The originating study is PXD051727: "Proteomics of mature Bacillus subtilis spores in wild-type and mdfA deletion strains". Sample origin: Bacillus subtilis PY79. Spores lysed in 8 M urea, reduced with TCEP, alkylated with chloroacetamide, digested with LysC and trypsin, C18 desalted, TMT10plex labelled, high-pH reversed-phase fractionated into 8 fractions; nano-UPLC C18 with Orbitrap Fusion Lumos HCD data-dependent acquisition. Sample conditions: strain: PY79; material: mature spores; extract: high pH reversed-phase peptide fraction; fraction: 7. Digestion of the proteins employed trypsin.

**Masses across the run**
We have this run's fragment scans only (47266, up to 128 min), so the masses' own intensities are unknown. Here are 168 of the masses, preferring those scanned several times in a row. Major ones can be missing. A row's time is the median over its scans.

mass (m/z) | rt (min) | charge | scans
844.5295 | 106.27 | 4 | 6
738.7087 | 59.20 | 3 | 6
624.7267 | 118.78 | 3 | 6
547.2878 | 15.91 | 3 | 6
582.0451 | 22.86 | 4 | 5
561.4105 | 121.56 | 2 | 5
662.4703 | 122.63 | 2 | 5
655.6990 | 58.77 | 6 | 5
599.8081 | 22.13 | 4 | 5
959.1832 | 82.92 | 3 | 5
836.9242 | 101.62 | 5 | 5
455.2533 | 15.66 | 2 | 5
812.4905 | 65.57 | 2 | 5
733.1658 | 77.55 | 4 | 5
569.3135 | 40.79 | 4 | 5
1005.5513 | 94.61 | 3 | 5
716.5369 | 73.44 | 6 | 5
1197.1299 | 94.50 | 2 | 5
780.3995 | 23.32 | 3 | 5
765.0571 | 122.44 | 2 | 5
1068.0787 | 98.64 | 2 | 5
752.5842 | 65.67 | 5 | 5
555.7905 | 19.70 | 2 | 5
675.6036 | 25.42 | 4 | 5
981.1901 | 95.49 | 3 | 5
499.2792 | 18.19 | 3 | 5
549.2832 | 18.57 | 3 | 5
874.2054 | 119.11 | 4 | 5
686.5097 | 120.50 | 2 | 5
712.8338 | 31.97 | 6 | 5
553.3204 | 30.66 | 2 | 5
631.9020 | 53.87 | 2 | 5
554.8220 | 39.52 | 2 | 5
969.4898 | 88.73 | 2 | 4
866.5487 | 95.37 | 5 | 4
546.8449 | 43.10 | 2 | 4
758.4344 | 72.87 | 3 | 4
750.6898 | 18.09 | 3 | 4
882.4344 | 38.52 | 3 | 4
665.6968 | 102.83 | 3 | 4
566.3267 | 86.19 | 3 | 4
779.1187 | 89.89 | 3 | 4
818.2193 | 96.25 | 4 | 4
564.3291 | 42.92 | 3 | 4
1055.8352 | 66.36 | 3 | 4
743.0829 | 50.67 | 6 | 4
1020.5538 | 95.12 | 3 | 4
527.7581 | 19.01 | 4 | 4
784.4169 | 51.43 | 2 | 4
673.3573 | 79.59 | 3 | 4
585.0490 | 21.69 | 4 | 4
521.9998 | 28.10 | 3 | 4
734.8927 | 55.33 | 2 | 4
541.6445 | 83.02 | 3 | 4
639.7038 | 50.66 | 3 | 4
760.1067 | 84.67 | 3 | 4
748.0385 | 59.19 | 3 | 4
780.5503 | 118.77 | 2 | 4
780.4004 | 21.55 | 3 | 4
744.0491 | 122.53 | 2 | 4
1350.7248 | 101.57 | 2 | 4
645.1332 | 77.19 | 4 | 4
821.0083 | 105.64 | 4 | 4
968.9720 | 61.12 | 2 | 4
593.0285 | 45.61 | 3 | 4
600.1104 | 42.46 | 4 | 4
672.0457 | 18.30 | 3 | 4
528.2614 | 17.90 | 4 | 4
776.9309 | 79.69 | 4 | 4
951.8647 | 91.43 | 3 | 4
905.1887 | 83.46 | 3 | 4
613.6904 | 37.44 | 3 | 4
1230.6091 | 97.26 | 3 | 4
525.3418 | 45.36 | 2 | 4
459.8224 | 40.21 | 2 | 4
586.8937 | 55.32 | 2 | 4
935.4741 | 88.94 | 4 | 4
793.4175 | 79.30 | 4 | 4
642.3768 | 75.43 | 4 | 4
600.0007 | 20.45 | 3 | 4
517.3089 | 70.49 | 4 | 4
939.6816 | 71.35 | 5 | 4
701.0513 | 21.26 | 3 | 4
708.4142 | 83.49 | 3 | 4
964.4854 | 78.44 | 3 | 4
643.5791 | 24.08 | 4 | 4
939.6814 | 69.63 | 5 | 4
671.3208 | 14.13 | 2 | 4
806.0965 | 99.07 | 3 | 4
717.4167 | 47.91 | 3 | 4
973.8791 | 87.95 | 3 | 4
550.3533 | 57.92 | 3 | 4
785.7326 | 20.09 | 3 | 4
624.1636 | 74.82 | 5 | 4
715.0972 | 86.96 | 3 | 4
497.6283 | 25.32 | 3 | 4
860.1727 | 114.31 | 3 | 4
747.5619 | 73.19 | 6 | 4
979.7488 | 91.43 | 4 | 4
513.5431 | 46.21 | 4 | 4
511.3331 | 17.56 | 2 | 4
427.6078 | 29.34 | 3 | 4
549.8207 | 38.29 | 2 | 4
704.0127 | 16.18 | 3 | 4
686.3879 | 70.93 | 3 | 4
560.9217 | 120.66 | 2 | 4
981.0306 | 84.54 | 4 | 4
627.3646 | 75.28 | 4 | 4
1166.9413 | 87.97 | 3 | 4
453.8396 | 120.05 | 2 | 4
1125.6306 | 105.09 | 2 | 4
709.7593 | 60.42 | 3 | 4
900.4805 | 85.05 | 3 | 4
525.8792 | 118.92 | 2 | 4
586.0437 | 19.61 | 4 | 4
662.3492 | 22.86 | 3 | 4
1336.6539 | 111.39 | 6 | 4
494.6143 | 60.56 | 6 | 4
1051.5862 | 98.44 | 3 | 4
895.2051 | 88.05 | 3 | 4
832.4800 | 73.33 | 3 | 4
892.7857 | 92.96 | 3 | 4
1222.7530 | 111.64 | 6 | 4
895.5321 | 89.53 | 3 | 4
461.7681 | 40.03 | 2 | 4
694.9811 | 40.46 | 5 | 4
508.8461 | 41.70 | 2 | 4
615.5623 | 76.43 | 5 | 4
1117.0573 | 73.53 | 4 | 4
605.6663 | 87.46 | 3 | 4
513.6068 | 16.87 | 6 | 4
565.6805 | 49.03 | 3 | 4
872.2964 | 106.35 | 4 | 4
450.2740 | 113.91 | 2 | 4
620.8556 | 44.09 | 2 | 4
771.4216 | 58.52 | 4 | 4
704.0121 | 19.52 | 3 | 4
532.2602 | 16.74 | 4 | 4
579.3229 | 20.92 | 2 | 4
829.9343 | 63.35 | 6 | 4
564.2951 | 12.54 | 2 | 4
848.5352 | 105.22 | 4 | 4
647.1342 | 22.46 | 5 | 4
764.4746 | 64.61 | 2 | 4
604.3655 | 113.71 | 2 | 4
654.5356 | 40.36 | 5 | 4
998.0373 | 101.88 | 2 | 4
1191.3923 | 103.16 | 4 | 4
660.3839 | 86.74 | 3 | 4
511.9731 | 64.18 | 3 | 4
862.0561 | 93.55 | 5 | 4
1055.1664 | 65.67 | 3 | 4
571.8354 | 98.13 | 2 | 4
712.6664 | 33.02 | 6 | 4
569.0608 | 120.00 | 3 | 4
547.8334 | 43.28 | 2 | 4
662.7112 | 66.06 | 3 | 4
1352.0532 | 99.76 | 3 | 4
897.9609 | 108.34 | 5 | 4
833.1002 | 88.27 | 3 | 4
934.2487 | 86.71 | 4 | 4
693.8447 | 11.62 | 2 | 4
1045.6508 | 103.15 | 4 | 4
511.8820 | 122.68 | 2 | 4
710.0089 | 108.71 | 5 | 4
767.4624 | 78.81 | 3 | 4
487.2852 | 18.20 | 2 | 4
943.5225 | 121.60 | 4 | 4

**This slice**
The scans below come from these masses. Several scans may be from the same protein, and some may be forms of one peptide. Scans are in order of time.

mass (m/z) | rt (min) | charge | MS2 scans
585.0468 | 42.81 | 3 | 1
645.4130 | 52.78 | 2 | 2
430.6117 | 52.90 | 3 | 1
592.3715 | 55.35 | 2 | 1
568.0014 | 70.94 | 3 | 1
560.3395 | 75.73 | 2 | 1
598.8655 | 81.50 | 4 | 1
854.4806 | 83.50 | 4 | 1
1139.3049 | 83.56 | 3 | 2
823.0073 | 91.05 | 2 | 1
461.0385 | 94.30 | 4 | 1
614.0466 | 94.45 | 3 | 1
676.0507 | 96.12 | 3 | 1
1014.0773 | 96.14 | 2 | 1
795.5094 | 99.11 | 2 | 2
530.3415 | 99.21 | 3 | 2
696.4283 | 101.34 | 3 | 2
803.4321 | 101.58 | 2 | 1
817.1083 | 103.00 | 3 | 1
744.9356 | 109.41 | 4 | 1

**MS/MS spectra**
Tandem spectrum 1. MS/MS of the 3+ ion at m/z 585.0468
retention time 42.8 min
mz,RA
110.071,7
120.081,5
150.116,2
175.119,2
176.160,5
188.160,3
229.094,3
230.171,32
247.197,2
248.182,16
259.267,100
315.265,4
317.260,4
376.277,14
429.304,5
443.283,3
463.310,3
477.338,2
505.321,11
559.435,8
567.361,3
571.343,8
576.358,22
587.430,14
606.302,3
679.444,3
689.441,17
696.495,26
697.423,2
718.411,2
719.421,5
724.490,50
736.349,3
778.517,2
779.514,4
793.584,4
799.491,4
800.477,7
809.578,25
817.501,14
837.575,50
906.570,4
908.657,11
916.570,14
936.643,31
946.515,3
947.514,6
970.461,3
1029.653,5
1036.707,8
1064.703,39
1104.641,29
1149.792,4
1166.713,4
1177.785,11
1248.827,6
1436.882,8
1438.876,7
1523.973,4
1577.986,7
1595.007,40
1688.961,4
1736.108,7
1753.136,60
Possible identities:
* [TMT6plex]-K[TMT6plex]HLVQLAEK[TMT6plex]	0.99
Protein: Putative aminopeptidase YhfE (yhfE, O07603)
Marked peaks: 110.071 (imm(H)), 230.171 (tag ion), 376.277 (y1), 505.321 (y2), 559.435 (a1), 576.358 (y3), 587.430 (b1), 689.441 (y4), 696.495 (a2), 724.490 (b2), 799.491 (y5-H2O), 800.477 (y5-NH3), 809.578 (a3), 817.501 (y5), 837.575 (b3), 916.570 (y6), 936.643 (b4), 1029.653 (y7), 1036.707 (a5), 1064.703 (b5), 1149.792 (a6), 1166.713 (y8), 1177.785 (b6), 1248.827 (b7), 1753.136 (p)

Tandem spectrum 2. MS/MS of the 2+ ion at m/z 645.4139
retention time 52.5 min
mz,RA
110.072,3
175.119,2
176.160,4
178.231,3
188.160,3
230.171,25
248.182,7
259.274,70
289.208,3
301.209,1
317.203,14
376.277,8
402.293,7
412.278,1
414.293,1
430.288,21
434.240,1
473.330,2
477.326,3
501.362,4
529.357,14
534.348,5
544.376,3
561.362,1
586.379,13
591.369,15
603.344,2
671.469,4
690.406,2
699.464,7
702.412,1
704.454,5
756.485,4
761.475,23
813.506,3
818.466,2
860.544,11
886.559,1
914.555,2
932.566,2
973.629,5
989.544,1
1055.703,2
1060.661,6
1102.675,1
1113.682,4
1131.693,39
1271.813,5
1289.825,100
Possible identities:
* [TMT6plex]-SLVGLGGTK[TMT6plex]	0.99
Protein: Keratin, type II cytoskeletal 2 epidermal (KRT2, P35908, Homo sapiens) (or a close relative), a common contaminant
Marked peaks: 230.171 (tag ion), 289.208 (a1), 317.203 (b1), 376.277 (y1), 402.293 (a2), 412.278 (b2-H2O), 430.288 (b2), 477.326 (y2), 501.362 (a3), 529.357 (b3), 534.348 (y3), 586.379 (b4), 591.369 (y4), 671.469 (a5), 699.464 (b5), 704.454 (y5), 756.485 (b6), 761.475 (y6), 813.506 (b7), 860.544 (y7), 886.559 (a8), 914.555 (b8), 973.629 (y8), 1289.825 (p)

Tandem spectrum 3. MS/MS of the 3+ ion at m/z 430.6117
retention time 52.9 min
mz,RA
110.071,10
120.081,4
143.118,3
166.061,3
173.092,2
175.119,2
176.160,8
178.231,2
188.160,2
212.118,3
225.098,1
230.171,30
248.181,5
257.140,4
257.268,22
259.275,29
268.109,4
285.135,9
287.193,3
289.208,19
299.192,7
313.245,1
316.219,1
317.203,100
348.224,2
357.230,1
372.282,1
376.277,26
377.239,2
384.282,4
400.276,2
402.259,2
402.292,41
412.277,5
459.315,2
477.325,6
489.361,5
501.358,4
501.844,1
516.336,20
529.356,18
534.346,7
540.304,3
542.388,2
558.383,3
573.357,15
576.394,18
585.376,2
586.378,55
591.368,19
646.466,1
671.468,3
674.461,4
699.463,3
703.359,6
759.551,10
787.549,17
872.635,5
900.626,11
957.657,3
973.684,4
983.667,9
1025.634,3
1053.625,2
Same neutral mass as scan 2, at another charge and at about the same time. Recurring here: that scan's b1, b3, b4, b5, y1, y2, y3 and y4.
Possible identities:
* [TMT6plex]-SLVGLGGTK[TMT6plex]	0.99
Protein: Keratin, type II cytoskeletal 2 epidermal (KRT2, P35908, Homo sapiens) (or a close relative), a common contaminant
Marked peaks: 230.171 (tag ion), 289.208 (a1), 317.203 (b1), 376.277 (y1), 402.292 (a2), 412.277 (b2-H2O), 459.315 (y2-H2O), 477.325 (y2), 501.358 (a3), 516.336 (y3-H2O), 529.356 (b3), 534.346 (y3), 558.383 (a4), 573.357 (y4-H2O), 586.378 (b4), 591.368 (y4), 671.468 (a5), 699.463 (b5)

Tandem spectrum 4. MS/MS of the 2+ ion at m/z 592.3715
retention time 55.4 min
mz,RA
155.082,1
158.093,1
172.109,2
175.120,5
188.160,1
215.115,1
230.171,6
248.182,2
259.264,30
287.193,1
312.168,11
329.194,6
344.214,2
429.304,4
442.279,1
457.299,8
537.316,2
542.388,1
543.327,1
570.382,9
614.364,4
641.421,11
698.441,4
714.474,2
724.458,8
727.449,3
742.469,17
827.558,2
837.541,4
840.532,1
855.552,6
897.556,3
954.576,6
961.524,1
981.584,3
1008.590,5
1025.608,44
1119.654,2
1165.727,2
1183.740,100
Possible identities:
* [TMT6plex]-GGLIATLPGR	0.99
Protein: Putative aminopeptidase YhfE (yhfE, O07603)
Marked peaks: 158.093 (y1-NH3), 175.120 (y1), 215.115 (y2-NH3), 230.171 (tag ion), 287.193 (b1), 312.168 (y3-NH3), 329.194 (y3), 344.214 (b2), 429.304 (a3), 442.279 (y4), 457.299 (b3), 542.388 (a4), 543.327 (y5), 570.382 (b4), 614.364 (y6), 641.421 (b5), 714.474 (a6), 724.458 (b6-H2O), 727.449 (y7), 742.469 (b6), 827.558 (a7), 837.541 (b7-H2O), 840.532 (y8), 855.552 (b7), 897.556 (y9), 1183.740 (p)

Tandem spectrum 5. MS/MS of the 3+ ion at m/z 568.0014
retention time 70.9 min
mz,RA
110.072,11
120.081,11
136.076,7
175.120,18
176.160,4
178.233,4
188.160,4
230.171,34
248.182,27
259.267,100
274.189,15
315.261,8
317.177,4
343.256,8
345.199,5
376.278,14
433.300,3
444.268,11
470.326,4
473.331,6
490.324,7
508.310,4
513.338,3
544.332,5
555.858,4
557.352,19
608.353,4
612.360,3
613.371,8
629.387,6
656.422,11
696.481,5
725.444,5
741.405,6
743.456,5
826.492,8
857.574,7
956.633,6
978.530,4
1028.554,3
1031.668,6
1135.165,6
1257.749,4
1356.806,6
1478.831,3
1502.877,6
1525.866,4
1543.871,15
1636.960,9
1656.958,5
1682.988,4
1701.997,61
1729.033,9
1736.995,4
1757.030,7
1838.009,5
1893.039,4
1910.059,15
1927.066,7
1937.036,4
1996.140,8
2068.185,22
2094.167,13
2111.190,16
Possible identities:
* [TMT6plex]-DVLVSTVEALNRR selected as M+1	0.99
Protein: Protein translocase subunit SecDF (secDF, O32047)
Marked peaks: 175.120 (y1), 230.171 (tag ion), 345.199 (b1), 444.268 (b2), 557.352 (b3), 612.360 (y5-NH3), 629.387 (y5), 656.422 (b4), 725.444 (b5-H2O), 741.405 (y6-NH3), 743.456 (b5), 826.492 (b6-H2O), 1028.554 (y9-NH3), 1356.806 (y12)

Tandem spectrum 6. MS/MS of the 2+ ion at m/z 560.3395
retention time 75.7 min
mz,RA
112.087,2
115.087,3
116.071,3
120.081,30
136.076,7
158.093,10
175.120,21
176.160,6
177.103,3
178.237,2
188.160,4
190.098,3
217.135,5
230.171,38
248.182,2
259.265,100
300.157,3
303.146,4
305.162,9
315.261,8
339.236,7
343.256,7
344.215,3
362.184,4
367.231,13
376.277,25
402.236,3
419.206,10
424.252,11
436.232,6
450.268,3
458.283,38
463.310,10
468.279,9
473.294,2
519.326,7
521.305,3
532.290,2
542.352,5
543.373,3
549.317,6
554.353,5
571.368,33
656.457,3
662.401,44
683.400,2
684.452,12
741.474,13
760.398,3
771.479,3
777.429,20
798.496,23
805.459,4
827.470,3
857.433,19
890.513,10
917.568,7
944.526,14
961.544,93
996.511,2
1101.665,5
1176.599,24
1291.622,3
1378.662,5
Possible identities:
* [TMT6plex]-IDLIGGFR	0.99
Protein: Putative aminopeptidase YhfE (yhfE, O07603)
Marked peaks: 112.087 (imm(R-NH3)), 120.081 (imm(F)), 158.093 (y1-NH3), 175.120 (y1), 230.171 (tag ion), 305.162 (y2-NH3), 315.261 (a1), 343.256 (b1), 362.184 (y3-NH3), 419.206 (y4-NH3), 436.232 (y4), 458.283 (b2), 532.290 (y5-NH3), 543.373 (a3), 549.317 (y5), 571.368 (b3), 656.457 (a4), 662.401 (y6), 684.452 (b4), 741.474 (b5), 760.398 (y7-NH3), 777.429 (y7), 798.496 (b6)

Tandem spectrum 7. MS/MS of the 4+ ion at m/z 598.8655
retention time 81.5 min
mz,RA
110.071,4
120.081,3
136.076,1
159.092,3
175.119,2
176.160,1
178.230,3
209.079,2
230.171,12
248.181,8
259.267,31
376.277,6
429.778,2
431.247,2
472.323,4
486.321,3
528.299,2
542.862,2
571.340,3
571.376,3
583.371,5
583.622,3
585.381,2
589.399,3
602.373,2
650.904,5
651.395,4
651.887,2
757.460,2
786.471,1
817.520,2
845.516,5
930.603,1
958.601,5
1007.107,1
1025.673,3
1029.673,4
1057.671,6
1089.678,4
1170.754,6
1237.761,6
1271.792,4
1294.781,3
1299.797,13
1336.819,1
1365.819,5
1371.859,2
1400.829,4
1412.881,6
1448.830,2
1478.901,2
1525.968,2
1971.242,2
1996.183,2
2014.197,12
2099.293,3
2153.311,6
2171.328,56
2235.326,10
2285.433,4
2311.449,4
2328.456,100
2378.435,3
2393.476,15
Possible identities:
* [TMT6plex]-EK[TMT6plex]EIVLEILTSM[Oxidation]K[TMT6plex]R	0.90
Protein: Delta-aminolevulinic acid dehydratase (hemB, P30950)
Marked peaks: 175.119 (y1), 230.171 (tag ion), 817.520 (a3), 845.516 (b3), 930.603 (a4), 958.601 (b4), 1029.673 (a5), 1057.671 (b5), 1170.754 (b6), 1271.792 (y9-CH4SO), 1299.797 (b7), 1412.881 (b8), 1525.968 (b9)

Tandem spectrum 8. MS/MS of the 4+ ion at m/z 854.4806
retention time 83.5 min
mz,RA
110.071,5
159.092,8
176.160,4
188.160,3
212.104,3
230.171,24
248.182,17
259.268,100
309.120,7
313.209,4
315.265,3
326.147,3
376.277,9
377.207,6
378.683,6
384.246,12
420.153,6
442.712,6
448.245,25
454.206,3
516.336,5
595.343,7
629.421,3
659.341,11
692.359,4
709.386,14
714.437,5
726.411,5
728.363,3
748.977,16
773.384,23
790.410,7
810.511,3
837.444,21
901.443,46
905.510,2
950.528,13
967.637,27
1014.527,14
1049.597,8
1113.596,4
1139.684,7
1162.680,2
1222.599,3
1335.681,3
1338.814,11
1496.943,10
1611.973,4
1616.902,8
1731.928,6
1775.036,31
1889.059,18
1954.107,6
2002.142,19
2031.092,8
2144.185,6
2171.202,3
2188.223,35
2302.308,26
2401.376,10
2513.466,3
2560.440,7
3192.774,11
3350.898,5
Possible identities:
* [TMT6plex]-M[Oxidation]APNNQLVIWLDYDK[TMT6plex]GDSFK[TMT6plex]K[TMT6plex]	0.99
Protein: Protein translocase subunit SecDF (secDF, O32047)
Marked peaks: 159.092 (imm(W)), 230.171 (tag ion), 326.147 (internal PNN), 376.277 (y1), 377.207 (b1), 384.246 (b2-CH4SO), 448.245 (b2), 454.206 (internal PNNQ), 595.343 (b4-CH4SO), 659.341 (b4), 709.386 (b5-CH4SO), 748.977 (y7++), 773.384 (b5), 837.444 (b6-CH4SO), 901.443 (b6), 950.528 (b7-CH4SO), 967.637 (y4), 1014.527 (b7), 1049.597 (b8-CH4SO), 1113.596 (b8), 1139.684 (y6), 1162.680 (b9-CH4SO), 1496.943 (y7), 1611.973 (y8), 1775.036 (y9), 2171.202 (y12-H2O), 2302.308 (y13), 2401.376 (y14)

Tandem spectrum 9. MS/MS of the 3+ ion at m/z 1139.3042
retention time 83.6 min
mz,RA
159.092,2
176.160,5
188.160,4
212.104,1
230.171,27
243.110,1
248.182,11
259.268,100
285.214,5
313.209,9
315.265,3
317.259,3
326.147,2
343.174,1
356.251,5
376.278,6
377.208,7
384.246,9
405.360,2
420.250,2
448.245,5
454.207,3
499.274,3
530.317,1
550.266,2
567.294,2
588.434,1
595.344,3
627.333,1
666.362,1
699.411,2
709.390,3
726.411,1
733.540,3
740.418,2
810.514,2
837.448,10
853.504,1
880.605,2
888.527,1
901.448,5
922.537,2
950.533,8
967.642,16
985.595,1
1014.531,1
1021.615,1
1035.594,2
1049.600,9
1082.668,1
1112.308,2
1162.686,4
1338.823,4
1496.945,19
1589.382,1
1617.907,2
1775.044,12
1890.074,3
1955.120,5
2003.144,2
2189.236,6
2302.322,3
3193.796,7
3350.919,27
Possible identities:
* [TMT6plex]-M[Oxidation]APNNQLVIWLDYDK[TMT6plex]GDSFK[TMT6plex]K[TMT6plex] selected as M+1	0.99
Protein: Protein translocase subunit SecDF (secDF, O32047)
Marked peaks: 159.092 (imm(W)), 230.171 (tag ion), 326.147 (internal PNN), 376.278 (y1), 377.208 (b1), 384.246 (b2-CH4SO), 420.250 (a2), 448.245 (b2), 454.207 (internal PNNQ), 530.317 (internal DK[TMT6plex]G), 567.294 (internal PNNQL), 595.344 (b4-CH4SO), 666.362 (internal PNNQLV), 709.390 (b5-CH4SO), 733.540 (y2), 837.448 (b6-CH4SO), 880.605 (y3), 901.448 (b6), 950.533 (b7-CH4SO), 967.642 (y4), 1014.531 (b7), 1049.600 (b8-CH4SO), 1082.668 (y5), 1162.686 (b9-CH4SO), 1496.945 (y7), 1775.044 (y9), 1890.074 (y10), 2003.144 (y11), 2189.236 (y12), 2302.322 (y13)

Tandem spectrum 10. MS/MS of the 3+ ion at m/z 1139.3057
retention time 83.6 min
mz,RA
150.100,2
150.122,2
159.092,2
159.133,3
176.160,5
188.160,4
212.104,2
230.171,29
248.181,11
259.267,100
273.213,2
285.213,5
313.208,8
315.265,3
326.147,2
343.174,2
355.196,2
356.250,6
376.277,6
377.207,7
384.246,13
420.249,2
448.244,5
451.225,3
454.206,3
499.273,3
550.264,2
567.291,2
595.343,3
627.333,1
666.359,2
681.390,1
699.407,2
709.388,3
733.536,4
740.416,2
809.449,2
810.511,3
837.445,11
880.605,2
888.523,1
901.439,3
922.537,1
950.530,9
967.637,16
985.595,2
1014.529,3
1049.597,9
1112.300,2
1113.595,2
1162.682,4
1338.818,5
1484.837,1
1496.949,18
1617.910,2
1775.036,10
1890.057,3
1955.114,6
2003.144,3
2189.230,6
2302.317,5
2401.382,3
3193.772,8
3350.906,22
Possible identities:
* [TMT6plex]-M[Oxidation]APNNQLVIWLDYDK[TMT6plex]GDSFK[TMT6plex]K[TMT6plex] selected as M+1	0.99
Protein: Protein translocase subunit SecDF (secDF, O32047)
Marked peaks: 159.092 (imm(W)), 230.171 (tag ion), 326.147 (internal PNN), 376.277 (y1), 377.207 (b1), 384.246 (b2-CH4SO), 420.249 (a2), 448.244 (b2), 454.206 (internal PNNQ), 567.291 (internal PNNQL), 595.343 (b4-CH4SO), 666.359 (internal PNNQLV), 709.388 (b5-CH4SO), 733.536 (y2), 837.445 (b6-CH4SO), 880.605 (y3), 901.439 (b6), 950.530 (b7-CH4SO), 967.637 (y4), 1014.529 (b7), 1049.597 (b8-CH4SO), 1113.595 (b8), 1162.682 (b9-CH4SO), 1496.949 (y7), 1775.036 (y9), 1890.057 (y10), 2003.144 (y11), 2189.230 (y12), 2302.317 (y13), 2401.382 (y14)

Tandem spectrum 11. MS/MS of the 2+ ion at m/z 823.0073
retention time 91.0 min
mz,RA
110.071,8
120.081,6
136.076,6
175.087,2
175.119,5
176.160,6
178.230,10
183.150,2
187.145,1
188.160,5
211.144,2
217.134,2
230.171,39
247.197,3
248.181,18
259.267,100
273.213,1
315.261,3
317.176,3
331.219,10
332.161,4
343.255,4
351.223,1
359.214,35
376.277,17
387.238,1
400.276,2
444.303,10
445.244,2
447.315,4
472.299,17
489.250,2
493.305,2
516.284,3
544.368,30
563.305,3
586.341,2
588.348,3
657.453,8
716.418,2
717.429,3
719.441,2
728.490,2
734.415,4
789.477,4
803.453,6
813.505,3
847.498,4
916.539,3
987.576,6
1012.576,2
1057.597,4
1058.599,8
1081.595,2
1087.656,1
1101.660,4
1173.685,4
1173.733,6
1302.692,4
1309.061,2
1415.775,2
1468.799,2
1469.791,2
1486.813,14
Possible identities:
* [TMT6plex]-EIPFSLALPAK[TMT6plex] selected as M+1	0.99
Protein: ATP-dependent helicase/nuclease subunit A (addA, P23478)
Marked peaks: 120.081 (imm(F)), 230.171 (tag ion), 331.219 (a1), 332.161 (internal PFS), 359.214 (b1), 376.277 (y1), 444.303 (a2), 445.244 (internal IPFS), 447.315 (y2), 472.299 (b2), 516.284 (internal PFSLA), 544.368 (y3), 657.453 (y4), 716.418 (b4), 728.490 (y5), 803.453 (b5), 813.505 (p-H2O++), 916.539 (b6), 987.576 (b7)

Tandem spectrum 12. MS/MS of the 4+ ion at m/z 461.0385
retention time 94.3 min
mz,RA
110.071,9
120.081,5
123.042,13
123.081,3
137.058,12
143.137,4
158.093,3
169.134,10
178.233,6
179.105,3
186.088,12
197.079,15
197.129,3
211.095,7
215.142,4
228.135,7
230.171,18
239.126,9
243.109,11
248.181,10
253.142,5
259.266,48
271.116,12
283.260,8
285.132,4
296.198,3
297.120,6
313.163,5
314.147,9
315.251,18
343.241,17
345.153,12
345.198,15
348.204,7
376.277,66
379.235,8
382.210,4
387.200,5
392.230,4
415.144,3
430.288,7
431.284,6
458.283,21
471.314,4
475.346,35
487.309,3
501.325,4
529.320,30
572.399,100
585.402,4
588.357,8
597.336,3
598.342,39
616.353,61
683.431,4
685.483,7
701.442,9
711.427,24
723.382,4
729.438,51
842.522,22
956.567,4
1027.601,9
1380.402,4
Possible identities:
* [TMT6plex]-DLASILNAGALPVK[TMT6plex] selected as M+1	0.99
Protein: Protein translocase subunit SecDF (secDF, O32047)
Marked peaks: 158.093 (internal NA-CO), 169.134 (internal PV-CO), 186.088 (internal NA), 197.129 (internal PV), 228.135 (internal LN), 230.171 (tag ion), 243.109 (internal NAG), 314.147 (internal NAGA), 345.198 (b1), 376.277 (y1), 430.288 (a2), 458.283 (b2), 475.346 (y2), 501.325 (a3), 529.320 (b3), 572.399 (y3), 588.357 (a4), 598.342 (b4-H2O), 616.353 (b4), 685.483 (y4), 701.442 (a5), 711.427 (b5-H2O), 729.438 (b5), 842.522 (b6), 956.567 (b7), 1027.601 (b8)

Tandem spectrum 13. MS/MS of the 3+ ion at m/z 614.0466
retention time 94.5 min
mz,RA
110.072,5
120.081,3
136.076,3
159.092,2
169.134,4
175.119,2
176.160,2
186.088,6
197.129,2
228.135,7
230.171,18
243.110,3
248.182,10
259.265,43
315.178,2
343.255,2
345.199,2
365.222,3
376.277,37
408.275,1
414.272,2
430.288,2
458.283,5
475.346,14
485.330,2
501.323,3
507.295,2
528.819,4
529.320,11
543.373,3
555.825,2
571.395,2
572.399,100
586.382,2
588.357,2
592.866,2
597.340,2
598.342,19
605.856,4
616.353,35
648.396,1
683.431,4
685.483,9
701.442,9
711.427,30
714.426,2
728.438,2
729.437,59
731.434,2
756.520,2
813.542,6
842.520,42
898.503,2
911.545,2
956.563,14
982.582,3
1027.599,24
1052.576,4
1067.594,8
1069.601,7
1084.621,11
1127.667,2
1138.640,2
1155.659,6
Possible identities:
* [TMT6plex]-DLASILNAGALPVK[TMT6plex]	0.99
Protein: Protein translocase subunit SecDF (secDF, O32047)
Marked peaks: 169.134 (internal PV-CO), 186.088 (internal NA), 197.129 (internal PV), 228.135 (internal LN), 230.171 (tag ion), 243.110 (internal NAG), 345.199 (b1), 376.277 (y1), 430.288 (a2), 458.283 (b2), 475.346 (y2), 501.323 (a3), 529.320 (b3), 572.399 (y3), 588.357 (a4), 598.342 (b4-H2O), 616.353 (b4), 685.483 (y4), 701.442 (a5), 711.427 (b5-H2O), 729.437 (b5), 756.520 (y5), 813.542 (y6), 842.520 (b6), 956.563 (b7), 1027.599 (b8), 1067.594 (b9-NH3), 1084.621 (b9), 1127.667 (a10), 1138.640 (b10-NH3), 1155.659 (b10)

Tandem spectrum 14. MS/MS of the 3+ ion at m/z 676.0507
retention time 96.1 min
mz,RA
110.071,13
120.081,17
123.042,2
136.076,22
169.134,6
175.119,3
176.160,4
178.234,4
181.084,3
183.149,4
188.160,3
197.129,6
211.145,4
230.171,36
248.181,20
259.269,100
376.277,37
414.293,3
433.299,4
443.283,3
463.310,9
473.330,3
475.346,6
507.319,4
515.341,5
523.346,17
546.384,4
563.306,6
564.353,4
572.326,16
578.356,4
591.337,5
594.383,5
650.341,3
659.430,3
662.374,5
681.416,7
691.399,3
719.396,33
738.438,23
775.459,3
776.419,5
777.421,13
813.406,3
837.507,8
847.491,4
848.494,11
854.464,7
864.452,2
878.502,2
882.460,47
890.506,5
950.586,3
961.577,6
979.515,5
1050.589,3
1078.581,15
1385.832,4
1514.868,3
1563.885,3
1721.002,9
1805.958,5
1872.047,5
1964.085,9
Possible identities:
* [TMT6plex]-EGFVNIPIMSYAVK[TMT6plex]	0.90
Protein: Delta-aminolevulinic acid dehydratase (hemB, P30950)
Marked peaks: 120.081 (imm(F)), 136.076 (imm(Y)), 230.171 (tag ion), 376.277 (y1), 475.346 (y2), 546.384 (y3), 563.306 (b3), 662.374 (b4), 776.419 (b5)

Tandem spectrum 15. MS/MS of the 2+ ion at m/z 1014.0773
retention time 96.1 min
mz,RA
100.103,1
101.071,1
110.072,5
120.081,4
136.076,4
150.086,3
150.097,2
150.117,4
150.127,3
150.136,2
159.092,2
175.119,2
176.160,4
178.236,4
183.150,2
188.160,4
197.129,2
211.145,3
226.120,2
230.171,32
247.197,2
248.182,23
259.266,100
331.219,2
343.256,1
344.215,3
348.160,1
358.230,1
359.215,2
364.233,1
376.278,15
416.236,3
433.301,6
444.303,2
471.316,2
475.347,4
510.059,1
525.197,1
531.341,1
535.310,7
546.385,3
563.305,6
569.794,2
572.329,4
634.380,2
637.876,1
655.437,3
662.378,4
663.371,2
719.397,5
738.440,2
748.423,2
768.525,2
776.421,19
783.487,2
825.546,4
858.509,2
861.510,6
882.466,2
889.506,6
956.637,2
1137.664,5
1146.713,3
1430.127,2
Possible identities:
* [TMT6plex]-EGFVNIPIMSYAVK[TMT6plex] selected as M+1	0.99
Protein: Delta-aminolevulinic acid dehydratase (hemB, P30950)
Marked peaks: 120.081 (imm(F)), 136.076 (imm(Y)), 230.171 (tag ion), 331.219 (a1), 359.215 (b1), 376.278 (y1), 416.236 (b2), 475.347 (y2), 535.310 (a3), 546.385 (y3), 563.305 (b3), 634.380 (a4), 662.378 (b4), 748.423 (a5), 776.421 (b5), 861.510 (a6), 889.506 (b6), 1137.664 (y8)

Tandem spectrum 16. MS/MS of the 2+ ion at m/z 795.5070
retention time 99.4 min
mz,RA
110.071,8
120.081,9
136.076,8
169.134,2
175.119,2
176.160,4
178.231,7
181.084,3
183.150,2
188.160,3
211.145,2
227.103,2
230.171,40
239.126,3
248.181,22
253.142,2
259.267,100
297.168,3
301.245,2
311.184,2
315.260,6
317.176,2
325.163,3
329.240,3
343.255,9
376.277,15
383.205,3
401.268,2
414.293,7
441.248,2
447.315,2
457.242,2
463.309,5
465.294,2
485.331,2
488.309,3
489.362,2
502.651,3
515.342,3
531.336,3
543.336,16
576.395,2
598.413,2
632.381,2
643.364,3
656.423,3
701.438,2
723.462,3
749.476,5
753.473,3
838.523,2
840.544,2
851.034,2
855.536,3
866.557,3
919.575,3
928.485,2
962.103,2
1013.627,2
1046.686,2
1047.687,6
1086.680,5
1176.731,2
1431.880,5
Possible identities:
* [TMT6plex]-LAEPLLFLSK[TMT6plex] selected as M+1	0.99
Protein: ATP-dependent helicase/nuclease subunit A (addA, P23478)
Marked peaks: 120.081 (imm(F)), 230.171 (tag ion), 315.260 (a1), 343.255 (b1), 376.277 (y1), 414.293 (b2), 463.309 (y2), 515.342 (a3), 543.336 (b3), 576.395 (y3), 723.462 (y4), 753.473 (b5), 866.557 (b6), 1013.627 (b7), 1046.686 (y7), 1047.687 (y7 isotope)

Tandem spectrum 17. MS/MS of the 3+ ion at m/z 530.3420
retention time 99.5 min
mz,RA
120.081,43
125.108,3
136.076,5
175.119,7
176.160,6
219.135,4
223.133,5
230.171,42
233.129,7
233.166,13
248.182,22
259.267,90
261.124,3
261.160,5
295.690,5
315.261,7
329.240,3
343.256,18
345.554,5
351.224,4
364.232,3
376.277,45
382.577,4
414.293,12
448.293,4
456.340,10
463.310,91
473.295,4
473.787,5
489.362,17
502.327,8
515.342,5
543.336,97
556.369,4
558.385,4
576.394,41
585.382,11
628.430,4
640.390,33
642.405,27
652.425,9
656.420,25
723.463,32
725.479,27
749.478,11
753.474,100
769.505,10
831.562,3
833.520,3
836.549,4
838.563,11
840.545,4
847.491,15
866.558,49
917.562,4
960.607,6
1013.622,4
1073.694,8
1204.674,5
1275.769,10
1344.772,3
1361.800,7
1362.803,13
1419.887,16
Possible identities:
* [TMT6plex]-LAEPLLFLSK[TMT6plex]	0.99
Protein: ATP-dependent helicase/nuclease subunit A (addA, P23478)
Marked peaks: 120.081 (imm(F)), 230.171 (tag ion), 233.166 (internal LF-CO), 261.160 (internal LF), 315.261 (a1), 343.256 (b1), 376.277 (y1), 414.293 (b2), 463.310 (y2), 515.342 (a3), 543.336 (b3), 558.385 (y3-H2O), 576.394 (y3), 640.390 (b4), 723.463 (y4), 725.479 (a5), 753.474 (b5), 836.549 (y5), 838.563 (a6), 866.558 (b6), 1013.622 (b7)
Looks chimeric with: [TMT6plex]-VVDLLAPYIK[TMT6plex]/3 at m/z 530.34, with 489.362 (y2), 652.425 (y3), 656.420 (b4), 749.478 (y4), 769.505 (b5), 840.545 (b6)

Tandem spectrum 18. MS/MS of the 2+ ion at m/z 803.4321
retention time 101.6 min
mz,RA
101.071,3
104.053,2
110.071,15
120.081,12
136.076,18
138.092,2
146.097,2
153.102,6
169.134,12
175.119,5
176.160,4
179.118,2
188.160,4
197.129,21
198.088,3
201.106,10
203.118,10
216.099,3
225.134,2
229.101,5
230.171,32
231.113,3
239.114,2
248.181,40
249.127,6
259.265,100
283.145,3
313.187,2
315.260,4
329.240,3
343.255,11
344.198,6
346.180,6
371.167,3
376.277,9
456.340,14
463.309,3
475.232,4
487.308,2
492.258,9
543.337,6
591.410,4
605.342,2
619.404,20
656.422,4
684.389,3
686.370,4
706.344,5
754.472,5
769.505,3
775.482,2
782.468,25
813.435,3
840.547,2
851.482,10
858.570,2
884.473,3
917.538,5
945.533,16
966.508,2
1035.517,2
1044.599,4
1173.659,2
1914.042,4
Possible identities:
* [TMT6plex]-LLYYYVQSPMV selected as M+1	0.85
* [TMT6plex]-LLYYYVQ[Deamidated]SPMV	0.15
Protein: Putative aminopeptidase YhfE (yhfE, O07603)
Marked peaks for the leading candidate: 101.071 (imm(Q)), 104.053 (imm(M)), 136.076 (imm(Y)), 230.171 (tag ion), 249.127 (y2), 315.260 (a1), 343.255 (b1), 346.180 (y3), 456.340 (b2), 591.410 (a3), 619.404 (b3), 754.472 (a4), 782.468 (b4), 917.538 (a5), 945.533 (b5), 1044.599 (b6)

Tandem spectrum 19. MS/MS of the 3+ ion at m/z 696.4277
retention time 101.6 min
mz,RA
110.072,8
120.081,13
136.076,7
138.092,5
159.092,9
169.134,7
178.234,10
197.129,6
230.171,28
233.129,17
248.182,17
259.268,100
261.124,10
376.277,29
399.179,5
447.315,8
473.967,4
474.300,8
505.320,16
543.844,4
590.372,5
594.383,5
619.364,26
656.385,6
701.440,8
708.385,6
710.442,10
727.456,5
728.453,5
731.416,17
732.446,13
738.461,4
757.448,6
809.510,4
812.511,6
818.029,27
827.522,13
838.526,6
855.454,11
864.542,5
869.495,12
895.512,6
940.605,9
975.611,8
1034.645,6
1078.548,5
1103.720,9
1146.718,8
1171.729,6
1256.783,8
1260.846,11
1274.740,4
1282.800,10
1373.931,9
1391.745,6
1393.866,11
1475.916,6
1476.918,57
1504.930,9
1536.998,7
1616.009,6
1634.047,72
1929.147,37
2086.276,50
Possible identities:
* [TMT6plex]-LGIQSVIVFGIPEEK[TMT6plex]	0.90
Protein: Delta-aminolevulinic acid dehydratase (hemB, P30950)
Marked peaks: 120.081 (imm(F)), 230.171 (tag ion), 376.277 (y1), 505.320 (y2), 710.442 (b5-H2O), 728.453 (b5), 731.416 (y4), 809.510 (b6-H2O), 827.522 (b6), 940.605 (b7)

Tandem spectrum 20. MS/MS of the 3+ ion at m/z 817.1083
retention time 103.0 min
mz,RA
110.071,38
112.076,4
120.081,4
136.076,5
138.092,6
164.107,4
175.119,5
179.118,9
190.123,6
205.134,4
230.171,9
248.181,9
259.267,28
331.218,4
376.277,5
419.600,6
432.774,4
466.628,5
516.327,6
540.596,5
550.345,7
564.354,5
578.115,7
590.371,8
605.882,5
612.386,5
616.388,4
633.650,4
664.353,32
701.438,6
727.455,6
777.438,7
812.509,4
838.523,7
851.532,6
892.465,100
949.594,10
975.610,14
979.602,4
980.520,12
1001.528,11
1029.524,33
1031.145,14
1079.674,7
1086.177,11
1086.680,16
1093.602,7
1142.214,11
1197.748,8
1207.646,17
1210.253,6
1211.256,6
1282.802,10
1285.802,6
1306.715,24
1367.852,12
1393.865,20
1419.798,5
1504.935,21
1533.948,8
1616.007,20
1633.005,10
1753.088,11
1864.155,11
Possible identities:
* [TMT6plex]-TFADLN[Deamidated]HIVNLSLQQTFTR selected as M+1	0.90
Protein: Protein translocase subunit SecDF (secDF, O32047)
Marked peaks: 110.071 (imm(H)), 120.081 (imm(F)), 175.119 (y1), 230.171 (tag ion), 331.218 (b1), 664.353 (b4), 777.438 (b5), 892.465 (b6), 980.520 (y8), 1001.528 (a7), 1029.524 (b7), 1093.602 (y9), 1207.646 (y10), 1306.715 (y11), 1419.798 (y12)

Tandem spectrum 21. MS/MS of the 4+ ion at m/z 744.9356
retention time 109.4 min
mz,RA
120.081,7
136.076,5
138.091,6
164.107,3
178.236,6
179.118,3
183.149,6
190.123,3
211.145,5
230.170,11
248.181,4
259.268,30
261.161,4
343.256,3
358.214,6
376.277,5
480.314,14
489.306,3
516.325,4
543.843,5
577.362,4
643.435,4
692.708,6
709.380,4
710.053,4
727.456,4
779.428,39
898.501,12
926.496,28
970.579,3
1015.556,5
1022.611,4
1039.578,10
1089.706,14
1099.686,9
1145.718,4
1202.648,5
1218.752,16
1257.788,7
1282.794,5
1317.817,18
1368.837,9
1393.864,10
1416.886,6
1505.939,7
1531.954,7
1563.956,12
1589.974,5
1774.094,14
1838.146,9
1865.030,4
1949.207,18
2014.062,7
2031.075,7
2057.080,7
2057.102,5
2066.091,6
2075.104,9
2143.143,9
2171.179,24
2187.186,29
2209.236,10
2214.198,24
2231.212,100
Possible identities:
* [TMT6plex]-LHPSDFIYPIFVVEGLEGK[TMT6plex]K[TMT6plex] selected as M+1	0.99
Protein: Delta-aminolevulinic acid dehydratase (hemB, P30950)
Marked peaks: 120.081 (imm(F)), 136.076 (imm(Y)), 230.170 (tag ion), 343.256 (b1), 358.214 (internal PIF), 376.277 (y1), 480.314 (b2), 577.362 (b3), 779.428 (b5), 898.501 (a6), 926.496 (b6), 1039.578 (b7), 1089.706 (y6), 1202.648 (b8), 1218.752 (y7), 1317.817 (y8), 1416.886 (y9), 1563.956 (y10), 1774.094 (y12)

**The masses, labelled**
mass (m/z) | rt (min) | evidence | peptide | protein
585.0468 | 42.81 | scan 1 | [TMT6plex]-K[TMT6plex]HLVQLAEK[TMT6plex] | yhfE
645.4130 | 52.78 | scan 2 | [TMT6plex]-SLVGLGGTK[TMT6plex] | KRT2 of Homo sapiens (or a close relative), a contaminant
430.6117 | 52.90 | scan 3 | [TMT6plex]-SLVGLGGTK[TMT6plex] | KRT2 of Homo sapiens (or a close relative), a contaminant
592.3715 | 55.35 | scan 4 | [TMT6plex]-GGLIATLPGR | yhfE
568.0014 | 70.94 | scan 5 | [TMT6plex]-DVLVSTVEALNRR selected as M+1 | secDF
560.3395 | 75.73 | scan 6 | [TMT6plex]-IDLIGGFR | yhfE
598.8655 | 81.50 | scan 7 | [TMT6plex]-EK[TMT6plex]EIVLEILTSM[Oxidation]K[TMT6plex]R | hemB
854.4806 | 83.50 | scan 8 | [TMT6plex]-M[Oxidation]APNNQLVIWLDYDK[TMT6plex]GDSFK[TMT6plex]K[TMT6plex] | secDF
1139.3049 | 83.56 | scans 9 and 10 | [TMT6plex]-M[Oxidation]APNNQLVIWLDYDK[TMT6plex]GDSFK[TMT6plex]K[TMT6plex] selected as M+1 | secDF
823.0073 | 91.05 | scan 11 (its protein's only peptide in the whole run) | [TMT6plex]-EIPFSLALPAK[TMT6plex] selected as M+1 | addA (rests on one peptide)
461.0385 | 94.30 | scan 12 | [TMT6plex]-DLASILNAGALPVK[TMT6plex] selected as M+1 | secDF
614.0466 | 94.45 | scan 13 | [TMT6plex]-DLASILNAGALPVK[TMT6plex] | secDF
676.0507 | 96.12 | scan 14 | [TMT6plex]-EGFVNIPIMSYAVK[TMT6plex] | hemB
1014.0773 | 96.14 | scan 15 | [TMT6plex]-EGFVNIPIMSYAVK[TMT6plex] selected as M+1 | hemB
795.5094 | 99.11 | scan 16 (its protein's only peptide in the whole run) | [TMT6plex]-LAEPLLFLSK[TMT6plex] selected as M+1 | addA (rests on one peptide)
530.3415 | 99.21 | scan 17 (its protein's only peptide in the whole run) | [TMT6plex]-LAEPLLFLSK[TMT6plex] | addA (rests on one peptide)
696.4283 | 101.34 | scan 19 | [TMT6plex]-LGIQSVIVFGIPEEK[TMT6plex] | hemB
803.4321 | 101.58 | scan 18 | [TMT6plex]-LLYYYVQSPMV selected as M+1 | yhfE
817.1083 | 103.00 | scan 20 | [TMT6plex]-TFADLN[Deamidated]HIVNLSLQQTFTR selected as M+1 | secDF
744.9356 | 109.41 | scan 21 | [TMT6plex]-LHPSDFIYPIFVVEGLEGK[TMT6plex]K[TMT6plex] selected as M+1 | hemB

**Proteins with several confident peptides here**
- Scans 1, 4, 6 and 18: 4 peptides of Putative aminopeptidase YhfE (yhfE, O07603). These scans cover residues 48-57, 87-94, 272-280 and 336-346 of its 346 residues.
- Scans 5, 8, 9, 10, 12, 13 and 20: 4 peptides of Protein translocase subunit SecDF (secDF, O32047). These scans cover residues 59-71, 167-187, 224-237 and 656-674 of its 737 residues.
- Scans 7, 14, 15, 19 and 21: 4 peptides of Delta-aminolevulinic acid dehydratase (hemB, P30950). These scans cover residues 26-45, 71-85, 182-195 and 291-304 of its 324 residues.
- Scans 11, 16 and 17: 2 peptides of ATP-dependent helicase/nuclease subunit A (addA, P23478). These scans cover residues 448-457 and 1129-1139 of its 1232 residues.